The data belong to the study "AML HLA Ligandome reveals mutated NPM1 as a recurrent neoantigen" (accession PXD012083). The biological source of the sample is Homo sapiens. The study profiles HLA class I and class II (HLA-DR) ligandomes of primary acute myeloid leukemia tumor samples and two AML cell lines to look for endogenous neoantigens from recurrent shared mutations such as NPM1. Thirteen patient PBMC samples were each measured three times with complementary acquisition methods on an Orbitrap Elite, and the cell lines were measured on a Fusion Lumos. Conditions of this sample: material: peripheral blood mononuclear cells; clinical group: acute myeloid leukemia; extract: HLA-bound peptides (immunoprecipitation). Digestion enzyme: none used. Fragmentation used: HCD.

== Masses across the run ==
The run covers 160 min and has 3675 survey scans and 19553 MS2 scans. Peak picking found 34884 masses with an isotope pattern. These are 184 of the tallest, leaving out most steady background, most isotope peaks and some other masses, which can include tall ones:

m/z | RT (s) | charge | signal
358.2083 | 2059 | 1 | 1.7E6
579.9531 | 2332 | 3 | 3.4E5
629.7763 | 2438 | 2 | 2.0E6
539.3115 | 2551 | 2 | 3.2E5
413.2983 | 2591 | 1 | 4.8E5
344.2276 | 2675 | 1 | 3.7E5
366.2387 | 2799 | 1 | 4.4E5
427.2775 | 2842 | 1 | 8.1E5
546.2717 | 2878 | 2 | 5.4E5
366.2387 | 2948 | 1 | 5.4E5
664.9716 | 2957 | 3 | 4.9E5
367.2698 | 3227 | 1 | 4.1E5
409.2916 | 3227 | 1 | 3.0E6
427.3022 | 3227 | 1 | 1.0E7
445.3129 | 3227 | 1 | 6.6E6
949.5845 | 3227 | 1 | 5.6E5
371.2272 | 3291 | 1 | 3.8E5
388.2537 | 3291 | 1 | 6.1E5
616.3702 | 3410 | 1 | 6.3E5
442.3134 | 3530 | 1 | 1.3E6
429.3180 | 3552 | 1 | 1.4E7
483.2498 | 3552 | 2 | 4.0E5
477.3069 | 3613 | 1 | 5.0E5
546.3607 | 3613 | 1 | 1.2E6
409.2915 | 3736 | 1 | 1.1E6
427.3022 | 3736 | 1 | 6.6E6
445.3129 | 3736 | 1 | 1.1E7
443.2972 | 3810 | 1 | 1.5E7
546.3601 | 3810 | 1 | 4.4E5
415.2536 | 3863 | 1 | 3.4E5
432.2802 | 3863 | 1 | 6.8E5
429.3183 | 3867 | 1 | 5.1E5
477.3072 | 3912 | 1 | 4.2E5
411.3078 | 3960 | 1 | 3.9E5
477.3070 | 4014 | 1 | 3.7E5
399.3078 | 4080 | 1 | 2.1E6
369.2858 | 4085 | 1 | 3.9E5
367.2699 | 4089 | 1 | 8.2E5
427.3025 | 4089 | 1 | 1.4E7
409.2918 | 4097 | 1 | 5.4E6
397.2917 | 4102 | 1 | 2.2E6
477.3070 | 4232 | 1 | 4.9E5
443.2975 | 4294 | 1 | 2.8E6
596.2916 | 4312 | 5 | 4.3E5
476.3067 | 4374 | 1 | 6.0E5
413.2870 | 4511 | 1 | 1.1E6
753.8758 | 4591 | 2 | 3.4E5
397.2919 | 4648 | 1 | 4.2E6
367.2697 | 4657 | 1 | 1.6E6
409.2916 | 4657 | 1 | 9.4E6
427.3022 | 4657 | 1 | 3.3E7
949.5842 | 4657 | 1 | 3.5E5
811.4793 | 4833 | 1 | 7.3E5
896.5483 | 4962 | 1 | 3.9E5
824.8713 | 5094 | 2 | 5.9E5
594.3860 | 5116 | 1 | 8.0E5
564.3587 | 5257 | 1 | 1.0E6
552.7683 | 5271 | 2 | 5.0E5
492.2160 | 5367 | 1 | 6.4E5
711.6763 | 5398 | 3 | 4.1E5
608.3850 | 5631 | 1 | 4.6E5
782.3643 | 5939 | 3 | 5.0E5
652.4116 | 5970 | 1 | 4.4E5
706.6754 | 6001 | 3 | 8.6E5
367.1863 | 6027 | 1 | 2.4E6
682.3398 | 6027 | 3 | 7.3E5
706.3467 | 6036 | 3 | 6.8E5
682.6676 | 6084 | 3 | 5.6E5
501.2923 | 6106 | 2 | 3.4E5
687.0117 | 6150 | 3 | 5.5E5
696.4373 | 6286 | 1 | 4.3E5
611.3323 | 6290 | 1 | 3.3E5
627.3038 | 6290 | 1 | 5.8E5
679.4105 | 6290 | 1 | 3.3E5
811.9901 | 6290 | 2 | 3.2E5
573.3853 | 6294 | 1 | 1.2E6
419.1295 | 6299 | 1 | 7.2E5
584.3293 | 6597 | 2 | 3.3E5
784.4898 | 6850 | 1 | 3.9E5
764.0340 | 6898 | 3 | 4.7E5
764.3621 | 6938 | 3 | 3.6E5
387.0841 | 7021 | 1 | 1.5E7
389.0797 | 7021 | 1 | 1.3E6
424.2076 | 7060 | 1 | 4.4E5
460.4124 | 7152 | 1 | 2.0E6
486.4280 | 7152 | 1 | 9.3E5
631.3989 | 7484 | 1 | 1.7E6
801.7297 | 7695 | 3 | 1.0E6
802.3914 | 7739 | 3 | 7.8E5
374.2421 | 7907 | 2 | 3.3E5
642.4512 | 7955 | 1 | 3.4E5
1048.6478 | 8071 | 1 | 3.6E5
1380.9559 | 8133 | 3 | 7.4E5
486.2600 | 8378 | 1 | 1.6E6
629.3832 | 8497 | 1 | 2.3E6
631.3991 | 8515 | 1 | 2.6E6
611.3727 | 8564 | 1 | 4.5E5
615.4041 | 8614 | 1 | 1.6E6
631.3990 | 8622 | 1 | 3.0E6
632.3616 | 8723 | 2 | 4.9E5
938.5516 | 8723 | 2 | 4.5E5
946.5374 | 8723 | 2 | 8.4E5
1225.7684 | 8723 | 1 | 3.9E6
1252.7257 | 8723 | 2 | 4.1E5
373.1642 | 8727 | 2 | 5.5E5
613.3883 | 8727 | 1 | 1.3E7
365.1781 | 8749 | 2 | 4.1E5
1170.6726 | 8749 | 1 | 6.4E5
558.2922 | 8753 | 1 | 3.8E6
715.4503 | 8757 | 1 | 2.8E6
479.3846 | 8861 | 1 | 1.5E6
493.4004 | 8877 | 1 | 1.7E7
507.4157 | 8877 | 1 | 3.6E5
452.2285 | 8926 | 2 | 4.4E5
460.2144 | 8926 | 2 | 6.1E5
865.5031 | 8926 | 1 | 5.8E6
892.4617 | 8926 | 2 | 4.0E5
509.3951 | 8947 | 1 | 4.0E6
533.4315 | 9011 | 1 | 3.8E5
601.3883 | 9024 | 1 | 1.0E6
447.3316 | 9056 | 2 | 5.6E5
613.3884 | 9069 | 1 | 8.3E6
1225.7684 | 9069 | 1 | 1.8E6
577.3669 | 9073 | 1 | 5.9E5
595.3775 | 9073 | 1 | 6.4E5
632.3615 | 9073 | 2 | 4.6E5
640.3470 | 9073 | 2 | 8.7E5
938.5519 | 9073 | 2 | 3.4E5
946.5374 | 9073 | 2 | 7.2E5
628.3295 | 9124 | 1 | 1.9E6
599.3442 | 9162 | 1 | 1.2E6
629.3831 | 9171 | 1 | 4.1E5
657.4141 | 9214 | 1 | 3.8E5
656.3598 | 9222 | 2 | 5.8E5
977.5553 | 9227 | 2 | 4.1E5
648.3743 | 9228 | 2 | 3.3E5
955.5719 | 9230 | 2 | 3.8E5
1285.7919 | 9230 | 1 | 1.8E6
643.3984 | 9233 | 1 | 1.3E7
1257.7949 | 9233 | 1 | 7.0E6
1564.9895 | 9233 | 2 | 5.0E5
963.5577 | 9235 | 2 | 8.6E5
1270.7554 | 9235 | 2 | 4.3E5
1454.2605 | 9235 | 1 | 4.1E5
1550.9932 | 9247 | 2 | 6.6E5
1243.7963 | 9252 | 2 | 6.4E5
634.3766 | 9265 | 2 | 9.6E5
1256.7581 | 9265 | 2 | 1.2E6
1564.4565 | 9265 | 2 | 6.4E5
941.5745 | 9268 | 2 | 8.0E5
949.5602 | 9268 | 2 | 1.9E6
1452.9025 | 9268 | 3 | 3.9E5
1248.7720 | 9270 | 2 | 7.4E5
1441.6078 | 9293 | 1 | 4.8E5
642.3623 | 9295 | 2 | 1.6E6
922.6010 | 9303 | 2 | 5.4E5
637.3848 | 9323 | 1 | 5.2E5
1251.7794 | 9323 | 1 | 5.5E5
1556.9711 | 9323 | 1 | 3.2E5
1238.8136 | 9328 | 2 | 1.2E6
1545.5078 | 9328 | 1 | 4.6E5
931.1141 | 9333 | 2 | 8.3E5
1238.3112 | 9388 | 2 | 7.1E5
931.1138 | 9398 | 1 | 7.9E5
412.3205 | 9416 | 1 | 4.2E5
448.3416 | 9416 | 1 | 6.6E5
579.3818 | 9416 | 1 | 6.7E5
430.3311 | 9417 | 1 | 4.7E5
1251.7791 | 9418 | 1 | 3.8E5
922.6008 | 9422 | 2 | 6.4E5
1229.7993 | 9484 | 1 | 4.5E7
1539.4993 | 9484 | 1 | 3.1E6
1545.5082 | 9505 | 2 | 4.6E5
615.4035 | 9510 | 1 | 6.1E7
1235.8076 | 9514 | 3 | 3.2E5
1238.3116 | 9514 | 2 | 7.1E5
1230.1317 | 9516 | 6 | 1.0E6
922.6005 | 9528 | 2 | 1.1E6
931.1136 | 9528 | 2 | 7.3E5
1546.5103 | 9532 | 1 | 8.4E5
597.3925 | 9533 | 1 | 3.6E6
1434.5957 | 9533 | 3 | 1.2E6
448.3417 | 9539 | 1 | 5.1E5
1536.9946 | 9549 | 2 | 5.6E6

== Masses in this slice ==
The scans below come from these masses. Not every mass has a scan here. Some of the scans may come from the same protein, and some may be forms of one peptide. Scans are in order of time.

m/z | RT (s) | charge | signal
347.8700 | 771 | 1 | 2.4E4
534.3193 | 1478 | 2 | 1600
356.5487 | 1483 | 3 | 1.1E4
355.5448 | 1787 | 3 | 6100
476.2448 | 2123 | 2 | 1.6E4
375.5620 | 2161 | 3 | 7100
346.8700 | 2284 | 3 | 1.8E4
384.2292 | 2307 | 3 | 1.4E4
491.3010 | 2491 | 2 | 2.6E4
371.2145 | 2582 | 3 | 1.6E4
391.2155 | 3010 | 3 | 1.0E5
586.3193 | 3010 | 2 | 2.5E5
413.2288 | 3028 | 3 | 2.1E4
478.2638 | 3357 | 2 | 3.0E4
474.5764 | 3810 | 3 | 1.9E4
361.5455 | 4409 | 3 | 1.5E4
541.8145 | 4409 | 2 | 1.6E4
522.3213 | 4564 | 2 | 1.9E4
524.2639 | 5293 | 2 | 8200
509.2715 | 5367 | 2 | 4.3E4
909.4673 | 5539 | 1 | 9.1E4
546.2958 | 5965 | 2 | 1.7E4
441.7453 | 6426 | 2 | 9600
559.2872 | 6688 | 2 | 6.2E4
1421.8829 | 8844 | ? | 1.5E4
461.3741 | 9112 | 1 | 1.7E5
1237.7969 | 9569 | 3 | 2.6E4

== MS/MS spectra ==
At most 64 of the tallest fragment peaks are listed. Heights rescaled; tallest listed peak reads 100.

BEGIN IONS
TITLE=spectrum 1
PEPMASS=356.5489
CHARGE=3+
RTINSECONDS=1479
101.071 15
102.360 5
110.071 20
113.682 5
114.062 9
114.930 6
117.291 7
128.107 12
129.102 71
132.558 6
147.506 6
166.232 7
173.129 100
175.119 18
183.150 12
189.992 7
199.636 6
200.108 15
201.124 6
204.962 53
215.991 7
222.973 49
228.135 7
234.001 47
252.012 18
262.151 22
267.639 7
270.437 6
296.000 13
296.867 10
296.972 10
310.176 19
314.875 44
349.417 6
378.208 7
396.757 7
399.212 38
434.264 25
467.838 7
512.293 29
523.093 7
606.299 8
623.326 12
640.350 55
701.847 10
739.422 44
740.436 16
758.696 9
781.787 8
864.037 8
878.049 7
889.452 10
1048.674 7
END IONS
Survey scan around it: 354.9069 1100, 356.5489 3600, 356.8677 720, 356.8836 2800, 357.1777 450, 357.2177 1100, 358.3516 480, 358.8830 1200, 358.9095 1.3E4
Rank 1: TVKVQIHSR
Confidence: 0.99
Annotation: 173.129 (a2); 640.350 (y5); 739.422 (y6); 399.212 (y3); 512.293 (y4); 434.264 (y7(2+)); 262.151 (y2); 110.071 (H immonium); 175.119 (y1); 101.071 (Q immonium); 200.108 (y3(2+)); 623.326 (y5-NH3); 201.124 (b2)

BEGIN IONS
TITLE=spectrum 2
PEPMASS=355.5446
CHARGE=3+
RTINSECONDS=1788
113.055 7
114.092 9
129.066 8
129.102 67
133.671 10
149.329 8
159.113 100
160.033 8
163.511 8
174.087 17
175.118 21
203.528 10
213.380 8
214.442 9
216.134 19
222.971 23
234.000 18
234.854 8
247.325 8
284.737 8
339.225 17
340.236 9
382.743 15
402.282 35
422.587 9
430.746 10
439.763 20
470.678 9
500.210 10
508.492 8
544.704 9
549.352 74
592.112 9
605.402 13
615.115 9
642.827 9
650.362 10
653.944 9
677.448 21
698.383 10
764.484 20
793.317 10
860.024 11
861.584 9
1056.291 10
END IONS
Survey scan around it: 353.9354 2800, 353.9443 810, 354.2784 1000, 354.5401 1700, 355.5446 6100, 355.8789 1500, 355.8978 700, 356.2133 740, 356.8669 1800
Rank 1: SVNSKFKVR
Confidence: 0.99
Annotation: 159.113 (a2); 549.352 (y4); 402.282 (y3); 175.118 (y1); 677.448 (y5); 764.484 (y6); 439.763 (y7(2+)); 216.134 (int SK); 339.225 (y5(2+)); 382.743 (y6(2+))

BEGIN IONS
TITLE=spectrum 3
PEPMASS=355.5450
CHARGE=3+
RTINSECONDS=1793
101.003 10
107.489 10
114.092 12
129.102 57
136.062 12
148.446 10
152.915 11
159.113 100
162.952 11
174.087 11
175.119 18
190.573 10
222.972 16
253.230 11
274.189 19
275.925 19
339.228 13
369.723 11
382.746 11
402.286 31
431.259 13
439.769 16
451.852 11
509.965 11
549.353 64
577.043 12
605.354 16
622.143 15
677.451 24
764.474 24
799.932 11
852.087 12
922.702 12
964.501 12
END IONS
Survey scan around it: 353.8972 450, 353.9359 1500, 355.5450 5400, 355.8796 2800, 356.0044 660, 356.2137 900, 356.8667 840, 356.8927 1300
Same precursor as scan 2 and at about the same time. Shared peaks include that scan's y1, y3, y4, y5, y5(2+), y6, y6(2+) and y7(2+).
Rank 1: SVNSKFKVR
Confidence: 0.99
Annotation: 159.113 (a2); 549.353 (y4); 402.286 (y3); 677.451 (y5); 764.474 (y6); 274.189 (y2); 175.119 (y1); 439.769 (y7(2+)); 431.259 (y7-NH3(2+)); 339.228 (y5(2+)); 382.746 (y6(2+))

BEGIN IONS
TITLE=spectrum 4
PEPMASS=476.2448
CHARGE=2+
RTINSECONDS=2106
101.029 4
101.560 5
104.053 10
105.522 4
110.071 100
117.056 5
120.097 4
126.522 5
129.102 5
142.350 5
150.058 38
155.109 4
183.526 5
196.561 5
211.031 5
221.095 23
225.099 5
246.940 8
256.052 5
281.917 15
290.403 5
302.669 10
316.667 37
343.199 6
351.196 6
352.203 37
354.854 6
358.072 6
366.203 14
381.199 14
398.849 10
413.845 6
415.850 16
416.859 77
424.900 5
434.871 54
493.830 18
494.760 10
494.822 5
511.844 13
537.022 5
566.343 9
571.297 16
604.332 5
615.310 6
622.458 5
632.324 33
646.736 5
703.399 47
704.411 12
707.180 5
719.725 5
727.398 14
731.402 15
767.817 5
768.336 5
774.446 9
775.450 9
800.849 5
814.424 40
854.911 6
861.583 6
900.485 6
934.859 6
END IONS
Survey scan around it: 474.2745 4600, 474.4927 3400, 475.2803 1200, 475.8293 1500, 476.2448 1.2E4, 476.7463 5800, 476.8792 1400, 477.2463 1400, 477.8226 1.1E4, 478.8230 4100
Rank 1: HSRPPGVAM
Confidence: 0.99
Annotation: 110.071 (H immonium); 703.399 (a7); 814.424 (y8); 150.058 (y1); 316.667 (b6(2+)); 632.324 (b6); 221.095 (y2); 571.297 (y6); 731.402 (b7); 366.203 (b7(2+)); 381.199 (b3); 727.398 (y7); 104.053 (M immonium); 615.310 (b6-NH3); 225.099 (b2); 604.332 (a6)

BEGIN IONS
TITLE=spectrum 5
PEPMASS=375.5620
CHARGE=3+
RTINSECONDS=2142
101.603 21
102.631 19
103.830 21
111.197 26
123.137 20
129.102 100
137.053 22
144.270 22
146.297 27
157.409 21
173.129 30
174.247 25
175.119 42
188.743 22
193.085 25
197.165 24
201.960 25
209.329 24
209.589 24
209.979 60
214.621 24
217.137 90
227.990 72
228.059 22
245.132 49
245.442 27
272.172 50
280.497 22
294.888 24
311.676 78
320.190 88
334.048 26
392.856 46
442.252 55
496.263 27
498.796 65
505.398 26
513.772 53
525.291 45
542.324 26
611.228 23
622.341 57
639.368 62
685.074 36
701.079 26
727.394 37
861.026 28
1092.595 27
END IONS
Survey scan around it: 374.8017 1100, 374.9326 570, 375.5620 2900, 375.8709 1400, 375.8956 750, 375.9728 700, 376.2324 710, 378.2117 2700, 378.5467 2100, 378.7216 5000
Rank 1: KIMLPPRNR
Confidence: 0.99
Annotation: 320.190 (y5(2+)); 311.676 (y5-NH3(2+)); 498.796 (y8(2+)); 639.368 (y5); 622.341 (y5-NH3); 442.252 (y7(2+)); 525.291 (y4-NH3); 175.119 (y1); 542.324 (y4); 214.621 (y3-NH3(2+))

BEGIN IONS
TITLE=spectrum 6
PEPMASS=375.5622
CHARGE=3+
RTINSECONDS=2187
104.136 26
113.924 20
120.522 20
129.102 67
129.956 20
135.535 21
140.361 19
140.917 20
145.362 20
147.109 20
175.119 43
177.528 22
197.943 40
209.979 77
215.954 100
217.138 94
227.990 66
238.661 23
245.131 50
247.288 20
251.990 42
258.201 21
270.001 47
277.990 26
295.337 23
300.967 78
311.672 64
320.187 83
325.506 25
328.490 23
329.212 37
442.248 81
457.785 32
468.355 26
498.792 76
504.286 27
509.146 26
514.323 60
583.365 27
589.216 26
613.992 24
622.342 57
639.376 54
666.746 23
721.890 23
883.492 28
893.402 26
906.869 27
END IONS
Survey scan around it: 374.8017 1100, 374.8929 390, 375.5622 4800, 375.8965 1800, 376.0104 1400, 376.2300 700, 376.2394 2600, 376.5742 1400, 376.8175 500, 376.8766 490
The same precursor as scan 5. Recurring here: that scan's y1, y5(2+), y7(2+) and y8(2+).
Rank 1: KIMLPPRNR
Confidence: 0.99
Annotation: 320.187 (y5(2+)); 442.248 (y7(2+)); 498.792 (y8(2+)); 311.672 (y5-NH3(2+)); 622.342 (y5-NH3); 175.119 (y1); 883.492 (y7); 583.365 (b5)

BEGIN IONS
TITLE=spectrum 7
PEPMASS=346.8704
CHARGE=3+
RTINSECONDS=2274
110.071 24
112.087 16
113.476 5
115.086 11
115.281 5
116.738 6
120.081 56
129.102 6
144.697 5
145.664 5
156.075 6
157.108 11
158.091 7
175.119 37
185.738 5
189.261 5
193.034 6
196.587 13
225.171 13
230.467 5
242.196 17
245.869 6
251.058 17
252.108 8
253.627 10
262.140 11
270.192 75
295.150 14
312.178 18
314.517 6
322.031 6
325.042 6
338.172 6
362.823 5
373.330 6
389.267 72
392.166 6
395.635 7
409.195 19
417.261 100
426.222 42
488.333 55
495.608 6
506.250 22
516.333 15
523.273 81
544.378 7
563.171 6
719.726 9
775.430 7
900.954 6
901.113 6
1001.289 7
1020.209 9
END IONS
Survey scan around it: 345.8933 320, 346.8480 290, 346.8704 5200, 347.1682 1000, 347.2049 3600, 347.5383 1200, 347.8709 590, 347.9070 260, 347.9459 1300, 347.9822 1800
Rank 1: RLFVPNHR
Confidence: 0.99
Annotation: 417.261 (b3); 523.273 (y4); 270.192 (b2); 389.267 (a3); 120.081 (F immonium); 488.333 (a4); 426.222 (y3); 175.119 (y1); 110.071 (H immonium); 506.250 (y4-NH3); 409.195 (y3-NH3); 312.178 (y2); 242.196 (a2); 112.087 (R-NH3 immonium); 516.333 (b4); 295.150 (y2-NH3); 157.108 (y1-H2O); 262.140 (y4(2+)); 253.627 (y4-NH3(2+)); 252.108 (int NH); 158.091 (y1-NH3)

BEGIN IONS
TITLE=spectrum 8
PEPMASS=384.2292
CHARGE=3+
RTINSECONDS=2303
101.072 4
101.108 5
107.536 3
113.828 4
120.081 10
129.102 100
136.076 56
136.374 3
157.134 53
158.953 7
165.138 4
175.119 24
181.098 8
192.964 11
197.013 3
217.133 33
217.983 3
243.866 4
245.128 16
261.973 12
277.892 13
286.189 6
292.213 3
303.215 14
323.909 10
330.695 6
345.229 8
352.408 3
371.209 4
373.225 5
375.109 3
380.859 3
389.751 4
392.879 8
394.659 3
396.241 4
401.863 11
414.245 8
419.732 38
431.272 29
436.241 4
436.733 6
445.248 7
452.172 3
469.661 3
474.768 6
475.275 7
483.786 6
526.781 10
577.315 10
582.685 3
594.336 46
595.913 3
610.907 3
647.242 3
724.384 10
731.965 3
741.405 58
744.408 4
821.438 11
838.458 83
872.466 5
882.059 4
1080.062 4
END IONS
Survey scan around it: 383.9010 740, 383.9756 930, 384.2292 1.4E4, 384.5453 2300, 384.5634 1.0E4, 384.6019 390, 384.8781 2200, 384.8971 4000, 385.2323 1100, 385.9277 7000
Rank 1: AIKPFYQKR
Confidence: 0.99
Annotation: 838.458 (y6); 741.405 (y5); 136.076 (Y immonium); 157.134 (a2); 594.336 (y4); 419.732 (y6(2+)); 217.133 (int PF-CO); 431.272 (y3); 175.119 (y1); 245.128 (int PF); 303.215 (y2); 821.438 (y6-NH3); 724.384 (y5-NH3); 577.315 (y4-NH3); 120.081 (F immonium); 414.245 (y3-NH3); 475.275 (y7-NH3(2+)); 483.786 (y7(2+)); 286.189 (y2-NH3); 101.108 (K immonium); 373.225 (int KPF); 101.072 (Q immonium); 371.209 (y5(2+))

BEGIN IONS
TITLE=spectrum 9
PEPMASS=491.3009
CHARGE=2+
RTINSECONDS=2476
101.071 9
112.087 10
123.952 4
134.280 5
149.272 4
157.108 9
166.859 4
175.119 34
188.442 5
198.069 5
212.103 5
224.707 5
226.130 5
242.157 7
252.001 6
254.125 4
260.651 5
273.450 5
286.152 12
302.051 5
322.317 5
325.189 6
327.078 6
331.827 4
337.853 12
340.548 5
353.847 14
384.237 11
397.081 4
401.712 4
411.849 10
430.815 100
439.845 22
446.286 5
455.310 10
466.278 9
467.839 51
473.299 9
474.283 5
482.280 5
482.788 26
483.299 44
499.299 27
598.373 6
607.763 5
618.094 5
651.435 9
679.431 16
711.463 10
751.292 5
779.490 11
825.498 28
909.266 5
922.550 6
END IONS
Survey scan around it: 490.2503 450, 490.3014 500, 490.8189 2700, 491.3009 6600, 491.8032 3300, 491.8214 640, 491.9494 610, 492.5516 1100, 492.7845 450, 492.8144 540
Rank 1: RNLVPVQR
Confidence: 0.99
Annotation: 483.299 (b4); 175.119 (y1); 825.498 (y7); 499.299 (y4); 482.788 (precursor-NH3(2+)); 679.431 (b6); 286.152 (y2-NH3); 384.237 (b3); 711.463 (y6); 112.087 (R-NH3 immonium); 455.310 (a4); 651.435 (a6); 157.108 (y1-H2O); 101.071 (Q immonium); 466.278 (b4-NH3); 242.157 (b4(2+)); 598.373 (y5); 325.189 (int PVQ); 482.280 (y4-NH3); 254.125 (b2-NH3)

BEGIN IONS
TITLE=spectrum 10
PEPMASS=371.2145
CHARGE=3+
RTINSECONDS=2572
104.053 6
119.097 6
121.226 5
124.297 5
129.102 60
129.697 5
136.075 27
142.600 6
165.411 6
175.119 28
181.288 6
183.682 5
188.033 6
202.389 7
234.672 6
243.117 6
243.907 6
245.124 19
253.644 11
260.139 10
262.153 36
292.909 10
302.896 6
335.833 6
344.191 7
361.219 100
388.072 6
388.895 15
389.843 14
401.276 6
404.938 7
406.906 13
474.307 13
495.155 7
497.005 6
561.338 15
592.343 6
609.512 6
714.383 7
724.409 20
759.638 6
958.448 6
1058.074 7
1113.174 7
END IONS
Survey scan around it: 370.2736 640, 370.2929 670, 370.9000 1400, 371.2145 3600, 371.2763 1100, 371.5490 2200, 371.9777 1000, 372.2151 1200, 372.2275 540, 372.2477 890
Rank 1: KMKYSIVSR
Confidence: 0.99
Annotation: 361.219 (y3); 262.153 (y2); 175.119 (y1); 136.075 (Y immonium); 724.409 (y6); 245.124 (y2-NH3); 561.338 (y5); 474.307 (y4); 260.139 (b2); 344.191 (y3-NH3); 104.053 (M immonium); 243.117 (b2-NH3)

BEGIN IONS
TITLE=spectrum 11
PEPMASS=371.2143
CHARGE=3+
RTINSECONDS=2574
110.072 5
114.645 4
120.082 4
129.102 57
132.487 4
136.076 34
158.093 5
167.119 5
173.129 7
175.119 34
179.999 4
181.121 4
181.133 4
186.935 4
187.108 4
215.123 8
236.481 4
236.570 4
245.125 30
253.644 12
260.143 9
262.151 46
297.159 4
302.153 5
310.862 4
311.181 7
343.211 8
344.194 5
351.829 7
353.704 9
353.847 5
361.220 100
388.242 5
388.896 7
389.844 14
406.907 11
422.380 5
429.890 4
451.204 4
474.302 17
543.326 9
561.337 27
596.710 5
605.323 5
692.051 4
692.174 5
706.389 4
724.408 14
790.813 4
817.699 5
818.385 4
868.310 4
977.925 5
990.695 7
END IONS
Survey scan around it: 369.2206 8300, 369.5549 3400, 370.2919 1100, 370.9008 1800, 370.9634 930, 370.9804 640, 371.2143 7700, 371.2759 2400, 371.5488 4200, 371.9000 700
Same precursor as scan 10 and at about the same time. Recurring here: scan 10's b2, y1, y2, y3, y4 and y5.
Rank 1: KMKYSIVSR
Confidence: 0.99
Annotation: 361.220 (y3); 262.151 (y2); 175.119 (y1); 136.076 (Y immonium); 245.125 (y2-NH3); 561.337 (y5); 474.302 (y4); 543.326 (y5-H2O); 260.143 (b2); 343.211 (y3-H2O); 344.194 (y3-NH3); 388.242 (b3); 158.093 (y1-NH3); 706.389 (y6-H2O); 187.108 (int VS)

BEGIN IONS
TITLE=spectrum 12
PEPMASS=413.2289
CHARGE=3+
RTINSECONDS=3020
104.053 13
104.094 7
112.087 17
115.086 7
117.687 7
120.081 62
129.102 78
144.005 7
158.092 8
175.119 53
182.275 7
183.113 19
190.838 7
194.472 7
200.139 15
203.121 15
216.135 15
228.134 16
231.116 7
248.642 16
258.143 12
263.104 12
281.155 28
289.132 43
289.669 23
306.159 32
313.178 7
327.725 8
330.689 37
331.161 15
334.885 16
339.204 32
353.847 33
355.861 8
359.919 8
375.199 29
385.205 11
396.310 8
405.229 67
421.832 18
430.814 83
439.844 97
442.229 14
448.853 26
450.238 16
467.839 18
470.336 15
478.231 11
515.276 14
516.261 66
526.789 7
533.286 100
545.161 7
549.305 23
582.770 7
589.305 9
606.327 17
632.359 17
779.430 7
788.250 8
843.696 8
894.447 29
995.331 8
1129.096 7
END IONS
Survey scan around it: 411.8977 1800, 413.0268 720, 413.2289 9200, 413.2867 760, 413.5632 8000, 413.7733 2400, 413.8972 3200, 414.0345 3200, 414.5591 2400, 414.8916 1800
Rank 1: KSKDFVQVMR
Confidence: 0.99
Annotation: 533.286 (y4); 405.229 (y3); 516.261 (y4-NH3); 120.081 (F immonium); 175.119 (y1); 289.132 (y2-NH3); 306.159 (y2); 894.447 (y7); 112.087 (R-NH3 immonium); 632.359 (y5); 606.327 (b5); 216.135 (b2); 331.161 (int SKD); 203.121 (y3(2+)); 442.229 (b4-NH3); 515.276 (y4-H2O); 104.053 (M immonium); 478.231 (int SKDF); 589.305 (b5-NH3); 158.092 (y1-NH3); 779.430 (y6)

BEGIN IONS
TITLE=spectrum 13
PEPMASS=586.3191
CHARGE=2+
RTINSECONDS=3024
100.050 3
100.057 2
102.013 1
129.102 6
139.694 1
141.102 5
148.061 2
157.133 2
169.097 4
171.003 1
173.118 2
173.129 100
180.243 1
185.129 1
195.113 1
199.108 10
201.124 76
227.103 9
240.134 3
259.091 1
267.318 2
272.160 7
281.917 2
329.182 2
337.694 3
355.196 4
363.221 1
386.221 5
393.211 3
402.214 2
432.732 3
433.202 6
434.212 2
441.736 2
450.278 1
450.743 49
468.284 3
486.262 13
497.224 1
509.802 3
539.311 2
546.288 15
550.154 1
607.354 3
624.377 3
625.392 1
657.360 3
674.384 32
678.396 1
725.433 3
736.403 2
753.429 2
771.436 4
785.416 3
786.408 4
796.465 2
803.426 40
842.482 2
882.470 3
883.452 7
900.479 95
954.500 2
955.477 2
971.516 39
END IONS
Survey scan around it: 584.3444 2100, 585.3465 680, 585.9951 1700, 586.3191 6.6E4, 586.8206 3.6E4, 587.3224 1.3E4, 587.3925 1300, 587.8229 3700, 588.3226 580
Rank 1: SLAPEKLREE
Confidence: 0.99
Annotation: 173.129 (a2); 900.479 (y7); 201.124 (b2); 450.743 (y7(2+)); 803.426 (y6); 971.516 (y8); 674.384 (y5); 546.288 (y4); 486.262 (y8(2+)); 199.108 (int PE-CO); 227.103 (int PE); 883.452 (y7-NH3); 272.160 (b3); 433.202 (y3); 141.102 (int AP-CO); 169.097 (int AP); 355.196 (int PEK); 393.211 (y6-H2O(2+)); 657.360 (y5-NH3); 785.416 (y6-H2O); 337.694 (y5(2+)); 882.470 (y7-H2O); 468.284 (int PEKL); 329.182 (y5-NH3(2+)); 441.736 (y7-H2O(2+)); 753.429 (int PEKLRE); 402.214 (y6(2+)); 148.061 (y1); 157.133 (int LA-CO); 259.091 (y2-H2O); 185.129 (int LA)

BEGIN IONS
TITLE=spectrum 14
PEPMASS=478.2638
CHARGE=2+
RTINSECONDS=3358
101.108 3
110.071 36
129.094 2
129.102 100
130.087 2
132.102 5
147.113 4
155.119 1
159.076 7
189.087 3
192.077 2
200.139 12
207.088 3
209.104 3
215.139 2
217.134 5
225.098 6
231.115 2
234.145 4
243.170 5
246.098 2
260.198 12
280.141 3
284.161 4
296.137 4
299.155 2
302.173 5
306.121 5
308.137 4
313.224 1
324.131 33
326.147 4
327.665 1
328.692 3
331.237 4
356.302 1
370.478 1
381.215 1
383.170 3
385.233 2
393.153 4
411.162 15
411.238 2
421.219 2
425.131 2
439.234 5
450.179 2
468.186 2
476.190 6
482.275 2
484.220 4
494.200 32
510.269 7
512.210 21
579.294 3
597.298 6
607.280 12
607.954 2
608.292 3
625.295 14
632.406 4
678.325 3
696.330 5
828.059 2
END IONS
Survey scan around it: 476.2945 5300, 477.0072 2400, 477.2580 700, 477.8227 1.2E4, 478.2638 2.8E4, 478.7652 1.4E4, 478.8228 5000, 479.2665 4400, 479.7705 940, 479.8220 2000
Rank 1: DAHSTLAKI
Confidence: 0.99
Annotation: 110.071 (H immonium); 324.131 (b3); 494.200 (b5-H2O); 512.210 (b5); 411.162 (b4); 625.295 (b6); 607.280 (b6-H2O); 260.198 (y2); 200.139 (int AK); 159.076 (a2); 597.298 (a6); 225.098 (int HS); 696.330 (b7); 306.121 (b3-H2O); 243.170 (y2-NH3); 132.102 (y1); 302.173 (int STL); 439.234 (int HSTL); 393.153 (b4-H2O); 284.161 (int STL-H2O); 484.220 (a5); 331.237 (y3); 308.137 (int HST-H2O); 326.147 (int HST); 296.137 (a3); 209.104 (int AH); 678.325 (b7-H2O); 101.108 (K immonium); 383.170 (a4); 207.088 (int HS-H2O); 189.087 (int ST); 215.139 (int TL); 385.233 (y7(2+)); 313.224 (y3-H2O)

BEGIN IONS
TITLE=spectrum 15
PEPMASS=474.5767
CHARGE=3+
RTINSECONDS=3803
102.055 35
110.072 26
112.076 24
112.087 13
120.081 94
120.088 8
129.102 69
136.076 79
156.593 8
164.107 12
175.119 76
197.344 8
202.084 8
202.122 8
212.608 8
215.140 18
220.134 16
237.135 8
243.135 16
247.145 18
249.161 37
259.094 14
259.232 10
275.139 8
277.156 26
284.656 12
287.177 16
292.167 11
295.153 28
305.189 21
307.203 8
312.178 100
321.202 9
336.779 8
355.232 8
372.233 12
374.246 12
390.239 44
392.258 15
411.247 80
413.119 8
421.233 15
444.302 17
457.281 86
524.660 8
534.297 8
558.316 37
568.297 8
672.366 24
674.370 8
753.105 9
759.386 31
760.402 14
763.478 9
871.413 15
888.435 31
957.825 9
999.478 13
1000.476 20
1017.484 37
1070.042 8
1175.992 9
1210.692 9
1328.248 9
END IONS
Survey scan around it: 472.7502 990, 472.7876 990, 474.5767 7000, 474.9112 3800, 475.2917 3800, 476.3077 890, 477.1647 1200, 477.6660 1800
Rank 1: KYLEESNFVHR
Confidence: 0.99
Annotation: 312.178 (y2); 120.081 (F immonium); 411.247 (y3); 136.076 (Y immonium); 175.119 (y1); 558.316 (y4); 1017.484 (y8); 249.161 (int YL-CO); 102.055 (E immonium); 888.435 (y7); 759.386 (y6); 295.153 (y2-NH3); 110.072 (H immonium); 277.156 (int YL); 672.366 (y5); 247.145 (int FV); 215.140 (int LE-CO); 243.135 (int LE); 871.413 (y7-NH3); 259.094 (int EE); 999.478 (y8-H2O); 112.087 (R-NH3 immonium); 292.167 (b2); 534.297 (b4); 156.593 (y2(2+)); 275.139 (b2-NH3); 202.084 (int SN); 237.135 (int VH)

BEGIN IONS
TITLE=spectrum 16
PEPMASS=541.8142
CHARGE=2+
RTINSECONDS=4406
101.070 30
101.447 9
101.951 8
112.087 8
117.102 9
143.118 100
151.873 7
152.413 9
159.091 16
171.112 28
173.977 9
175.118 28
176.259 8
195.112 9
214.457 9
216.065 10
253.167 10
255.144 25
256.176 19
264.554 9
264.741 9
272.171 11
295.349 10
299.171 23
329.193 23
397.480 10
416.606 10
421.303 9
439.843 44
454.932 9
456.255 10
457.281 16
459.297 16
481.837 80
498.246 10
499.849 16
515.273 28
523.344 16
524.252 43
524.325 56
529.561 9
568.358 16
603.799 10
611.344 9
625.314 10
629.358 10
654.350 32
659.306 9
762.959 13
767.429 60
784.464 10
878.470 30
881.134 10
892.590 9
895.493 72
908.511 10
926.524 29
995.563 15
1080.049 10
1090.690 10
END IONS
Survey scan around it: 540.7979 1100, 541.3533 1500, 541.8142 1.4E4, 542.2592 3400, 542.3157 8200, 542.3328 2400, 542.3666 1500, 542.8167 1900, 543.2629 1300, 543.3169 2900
Rank 1: AVQLRWGPR
Confidence: 0.99
Annotation: 143.118 (a2); 895.493 (y7-NH3); 767.429 (y6-NH3); 654.350 (y5-NH3); 101.070 (Q immonium); 515.273 (y4); 175.118 (y1); 171.112 (b2); 255.144 (y2-NH3); 329.193 (y3); 299.171 (b3); 568.358 (b5); 159.091 (W immonium); 272.171 (y2); 908.511 (b8); 498.246 (y4-NH3); 784.464 (y6); 112.087 (R-NH3 immonium)

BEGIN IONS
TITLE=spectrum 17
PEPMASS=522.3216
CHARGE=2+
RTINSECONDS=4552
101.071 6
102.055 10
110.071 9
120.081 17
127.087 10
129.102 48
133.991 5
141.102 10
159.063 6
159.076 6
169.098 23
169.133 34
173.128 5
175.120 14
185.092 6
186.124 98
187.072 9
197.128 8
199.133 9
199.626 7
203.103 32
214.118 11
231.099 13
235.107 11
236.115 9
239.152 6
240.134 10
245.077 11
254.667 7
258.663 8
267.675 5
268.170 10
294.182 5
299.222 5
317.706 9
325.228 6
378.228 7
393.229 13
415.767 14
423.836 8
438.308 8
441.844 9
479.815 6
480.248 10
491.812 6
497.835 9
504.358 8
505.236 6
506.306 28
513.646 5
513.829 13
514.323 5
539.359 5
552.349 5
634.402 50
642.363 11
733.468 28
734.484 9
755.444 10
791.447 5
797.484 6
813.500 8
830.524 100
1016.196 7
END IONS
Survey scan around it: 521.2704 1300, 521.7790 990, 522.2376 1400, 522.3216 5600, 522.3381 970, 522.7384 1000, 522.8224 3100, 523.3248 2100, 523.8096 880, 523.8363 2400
Rank 1: NVPVKLFAR
Confidence: 0.99
Annotation: 830.524 (y7); 186.124 (a2); 634.402 (y5); 169.133 (int VP-CO); 506.306 (y4); 733.468 (y6); 120.081 (F immonium); 415.767 (y7(2+)); 175.120 (y1); 393.229 (y3); 214.118 (b2); 317.706 (y5(2+)); 438.308 (int PVKL); 813.500 (y7-NH3); 197.128 (int VP)

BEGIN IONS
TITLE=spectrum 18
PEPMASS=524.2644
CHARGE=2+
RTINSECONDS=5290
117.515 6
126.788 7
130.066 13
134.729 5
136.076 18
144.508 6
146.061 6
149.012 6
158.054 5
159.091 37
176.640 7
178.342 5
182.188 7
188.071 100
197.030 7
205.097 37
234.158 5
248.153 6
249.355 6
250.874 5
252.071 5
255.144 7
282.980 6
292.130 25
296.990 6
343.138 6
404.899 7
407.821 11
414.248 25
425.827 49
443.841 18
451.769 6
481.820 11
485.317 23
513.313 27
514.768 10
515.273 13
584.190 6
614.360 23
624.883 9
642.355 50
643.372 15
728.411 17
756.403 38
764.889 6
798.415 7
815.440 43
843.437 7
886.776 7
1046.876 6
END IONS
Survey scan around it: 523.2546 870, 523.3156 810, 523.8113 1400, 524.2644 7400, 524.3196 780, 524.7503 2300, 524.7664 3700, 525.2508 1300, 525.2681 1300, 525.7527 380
Rank 1: RGISVENSW
Confidence: 0.99
Annotation: 642.355 (b6); 815.440 (a8); 756.403 (b7); 205.097 (y1); 159.091 (W immonium); 513.313 (b5); 292.130 (y2); 414.248 (b4); 614.360 (a6); 485.317 (a5); 728.411 (a7); 843.437 (b8); 248.153 (b5-H2O(2+))

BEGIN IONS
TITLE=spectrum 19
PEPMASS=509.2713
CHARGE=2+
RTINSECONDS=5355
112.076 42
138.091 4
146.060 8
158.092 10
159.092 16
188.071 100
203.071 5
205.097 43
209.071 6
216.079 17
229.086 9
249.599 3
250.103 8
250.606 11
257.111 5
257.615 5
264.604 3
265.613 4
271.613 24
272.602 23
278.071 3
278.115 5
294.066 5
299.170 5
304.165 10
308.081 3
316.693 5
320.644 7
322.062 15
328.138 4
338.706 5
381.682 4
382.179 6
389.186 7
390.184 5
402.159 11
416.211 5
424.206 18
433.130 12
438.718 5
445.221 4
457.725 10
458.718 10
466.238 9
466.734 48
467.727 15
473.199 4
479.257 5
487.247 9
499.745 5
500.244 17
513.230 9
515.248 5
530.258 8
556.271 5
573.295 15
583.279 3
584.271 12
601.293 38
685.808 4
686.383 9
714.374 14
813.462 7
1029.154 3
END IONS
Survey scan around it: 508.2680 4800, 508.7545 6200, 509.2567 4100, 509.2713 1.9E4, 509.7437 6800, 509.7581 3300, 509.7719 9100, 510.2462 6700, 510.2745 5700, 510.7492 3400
Rank 1: KASENAIVW
Confidence: 0.98
Annotation: 205.097 (y1); 601.293 (b6); 159.092 (W immonium); 573.295 (a6); 714.374 (b7); 584.271 (b6-NH3); 402.159 (int ASEN); 304.165 (y2); 686.383 (a7); 513.230 (b5-NH3); 530.258 (b5); 813.462 (b8); 416.211 (b4); 299.170 (int NAI); 583.279 (b6-H2O)

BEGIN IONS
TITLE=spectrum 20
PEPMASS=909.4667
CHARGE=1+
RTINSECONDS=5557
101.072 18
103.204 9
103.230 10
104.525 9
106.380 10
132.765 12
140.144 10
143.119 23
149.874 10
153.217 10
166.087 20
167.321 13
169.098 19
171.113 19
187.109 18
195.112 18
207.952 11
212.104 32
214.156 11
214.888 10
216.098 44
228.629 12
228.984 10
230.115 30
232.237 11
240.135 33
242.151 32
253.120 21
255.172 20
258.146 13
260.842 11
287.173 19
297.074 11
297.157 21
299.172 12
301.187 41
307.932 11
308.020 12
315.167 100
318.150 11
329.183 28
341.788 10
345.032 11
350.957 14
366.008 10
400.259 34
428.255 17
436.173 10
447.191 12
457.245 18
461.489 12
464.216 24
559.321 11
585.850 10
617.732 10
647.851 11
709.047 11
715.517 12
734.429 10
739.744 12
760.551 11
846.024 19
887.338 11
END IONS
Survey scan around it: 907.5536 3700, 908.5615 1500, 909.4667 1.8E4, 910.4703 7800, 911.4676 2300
Rank 1: VSAGIQTSF
Confidence: 0.99
Annotation: 315.167 (b4); 216.098 (int SAG); 400.259 (a5); 242.151 (int AGI); 329.183 (int SAGI); 464.216 (y4-H2O); 253.120 (y2); 297.157 (b4-H2O); 166.087 (y1); 287.173 (a4); 101.072 (Q immonium); 187.109 (b2); 428.255 (b5); 258.146 (b3); 299.172 (int GIQ)

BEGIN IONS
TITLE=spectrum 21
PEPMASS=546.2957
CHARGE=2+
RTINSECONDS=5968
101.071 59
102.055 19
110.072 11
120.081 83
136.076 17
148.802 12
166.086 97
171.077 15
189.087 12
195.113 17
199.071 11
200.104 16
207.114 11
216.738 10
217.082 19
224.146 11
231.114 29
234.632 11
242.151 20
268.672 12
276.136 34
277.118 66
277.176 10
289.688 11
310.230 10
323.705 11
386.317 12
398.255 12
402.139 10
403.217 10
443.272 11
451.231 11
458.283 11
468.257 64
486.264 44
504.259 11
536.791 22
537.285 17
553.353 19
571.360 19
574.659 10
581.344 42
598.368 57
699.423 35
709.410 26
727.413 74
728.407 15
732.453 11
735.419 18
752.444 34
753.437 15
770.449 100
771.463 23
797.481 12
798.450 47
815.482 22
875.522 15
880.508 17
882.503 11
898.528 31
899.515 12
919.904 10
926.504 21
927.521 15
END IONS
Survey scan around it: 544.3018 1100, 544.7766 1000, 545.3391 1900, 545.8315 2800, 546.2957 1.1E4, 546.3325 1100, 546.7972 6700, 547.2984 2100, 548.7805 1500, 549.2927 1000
Rank 1: ESLRIQAQF
Confidence: 0.99
Annotation: 770.449 (a7); 166.086 (y1); 120.081 (F immonium); 727.413 (b6); 277.118 (y2-NH3); 468.257 (b4-H2O); 101.071 (Q immonium); 798.450 (b7); 486.264 (b4); 581.344 (b5-H2O); 276.136 (y2-H2O); 709.410 (b6-H2O); 926.504 (b8); 242.151 (int IQ); 102.055 (a1); 217.082 (b2); 537.285 (precursor-H2O(2+)); 200.104 (int QA); 875.522 (y7); 398.255 (int RIQ); 189.087 (a2); 199.071 (b2-H2O); 234.632 (b4-H2O(2+))

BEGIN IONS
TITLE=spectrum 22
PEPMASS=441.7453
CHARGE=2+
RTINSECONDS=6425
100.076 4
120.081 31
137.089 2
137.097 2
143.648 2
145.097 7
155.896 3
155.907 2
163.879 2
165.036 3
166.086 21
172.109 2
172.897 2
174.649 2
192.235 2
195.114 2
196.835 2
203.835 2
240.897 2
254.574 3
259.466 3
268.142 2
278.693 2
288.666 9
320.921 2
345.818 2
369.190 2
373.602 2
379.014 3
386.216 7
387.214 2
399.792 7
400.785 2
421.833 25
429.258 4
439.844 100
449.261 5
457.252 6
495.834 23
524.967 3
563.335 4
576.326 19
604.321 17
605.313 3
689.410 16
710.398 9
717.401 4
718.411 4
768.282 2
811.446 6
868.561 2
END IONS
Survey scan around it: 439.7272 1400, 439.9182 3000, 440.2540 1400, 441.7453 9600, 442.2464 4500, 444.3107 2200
Rank 1: ATGRAFLF
Confidence: 0.99
Annotation: 120.081 (F immonium); 166.086 (y1); 576.326 (a6); 604.321 (b6); 689.410 (a7); 710.398 (y6); 386.216 (b4); 145.097 (a2); 457.252 (b5); 811.446 (y7); 429.258 (a5); 717.401 (b7); 369.190 (b4-NH3)

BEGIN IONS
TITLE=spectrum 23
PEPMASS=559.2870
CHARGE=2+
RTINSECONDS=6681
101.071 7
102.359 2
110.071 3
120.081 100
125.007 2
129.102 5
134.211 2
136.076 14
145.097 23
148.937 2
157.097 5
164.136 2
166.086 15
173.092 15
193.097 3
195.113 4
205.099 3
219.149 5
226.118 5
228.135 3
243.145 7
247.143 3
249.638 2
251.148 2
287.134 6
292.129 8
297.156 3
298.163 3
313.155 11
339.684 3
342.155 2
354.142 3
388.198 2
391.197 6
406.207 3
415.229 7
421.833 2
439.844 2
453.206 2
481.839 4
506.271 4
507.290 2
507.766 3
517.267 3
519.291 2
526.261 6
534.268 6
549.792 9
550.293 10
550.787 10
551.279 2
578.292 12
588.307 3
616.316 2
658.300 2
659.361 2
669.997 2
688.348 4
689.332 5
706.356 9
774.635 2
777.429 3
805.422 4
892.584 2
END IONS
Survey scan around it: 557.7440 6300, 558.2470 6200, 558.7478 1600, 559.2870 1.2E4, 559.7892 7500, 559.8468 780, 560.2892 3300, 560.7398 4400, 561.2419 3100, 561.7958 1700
Rank 1: TANKYQVFF
Confidence: 0.99
Annotation: 120.081 (F immonium); 145.097 (a2); 166.086 (y1); 173.092 (b2); 136.076 (Y immonium); 578.292 (b5); 313.155 (y2); 706.356 (b6); 292.129 (int YQ); 101.071 (Q immonium); 415.229 (b4); 243.145 (int NK); 391.197 (int YQV); 534.268 (int NKYQ); 287.134 (b3); 689.332 (b6-NH3); 219.149 (int VF-CO); 805.422 (b7); 688.348 (b6-H2O); 777.429 (a7); 247.143 (int VF); 406.207 (int NKY); 228.135 (int QV); 519.291 (int KYQV)

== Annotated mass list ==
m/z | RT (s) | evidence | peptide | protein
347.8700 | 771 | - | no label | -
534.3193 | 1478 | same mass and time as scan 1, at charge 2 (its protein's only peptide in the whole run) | TVKVQIHSR | USP33 (rests on one peptide)
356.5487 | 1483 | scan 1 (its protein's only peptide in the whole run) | TVKVQIHSR | USP33 (rests on one peptide)
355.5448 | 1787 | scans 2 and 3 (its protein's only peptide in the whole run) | SVNSKFKVR | ZNF518B (rests on one peptide)
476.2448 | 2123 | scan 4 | HSRPPGVAM | LYL1
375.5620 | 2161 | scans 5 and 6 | KIMLPPRNR | ATP6V1A
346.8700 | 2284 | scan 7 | RLFVPNHR | SELENON
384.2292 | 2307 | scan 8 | AIKPFYQKR | PHRF1
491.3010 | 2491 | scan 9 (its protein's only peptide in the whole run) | RNLVPVQR | SP100 (or a close relative) (rests on one peptide)
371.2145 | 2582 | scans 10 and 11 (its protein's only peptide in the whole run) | KMKYSIVSR | PLAAT4 (rests on one peptide)
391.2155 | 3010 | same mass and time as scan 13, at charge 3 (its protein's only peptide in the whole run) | SLAPEKLREE | MBOAT7 (rests on one peptide)
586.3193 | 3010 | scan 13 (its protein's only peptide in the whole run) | SLAPEKLREE | MBOAT7 (rests on one peptide)
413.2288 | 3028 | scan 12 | KSKDFVQVMR | PRKDC
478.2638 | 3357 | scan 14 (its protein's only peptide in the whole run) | DAHSTLAKI | TNFRSF4 (rests on one peptide)
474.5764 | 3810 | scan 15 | KYLEESNFVHR | SYK
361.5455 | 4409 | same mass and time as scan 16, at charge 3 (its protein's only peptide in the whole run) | AVQLRWGPR | ITGA5 (rests on one peptide)
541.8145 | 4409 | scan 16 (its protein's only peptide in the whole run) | AVQLRWGPR | ITGA5 (rests on one peptide)
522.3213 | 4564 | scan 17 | NVPVKLFAR | RALY
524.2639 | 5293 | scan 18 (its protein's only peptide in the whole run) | RGISVENSW | PXK (rests on one peptide)
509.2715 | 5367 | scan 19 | KASENAIVW | AP2M1
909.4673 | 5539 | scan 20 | VSAGIQTSF | DDX5
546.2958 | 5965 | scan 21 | ESLRIQAQF | STAT5A (or a close relative)
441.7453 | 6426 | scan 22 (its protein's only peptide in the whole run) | ATGRAFLF | YPEL5 (rests on one peptide)
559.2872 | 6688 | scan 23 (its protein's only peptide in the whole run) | TANKYQVFF | HDGF (rests on one peptide)
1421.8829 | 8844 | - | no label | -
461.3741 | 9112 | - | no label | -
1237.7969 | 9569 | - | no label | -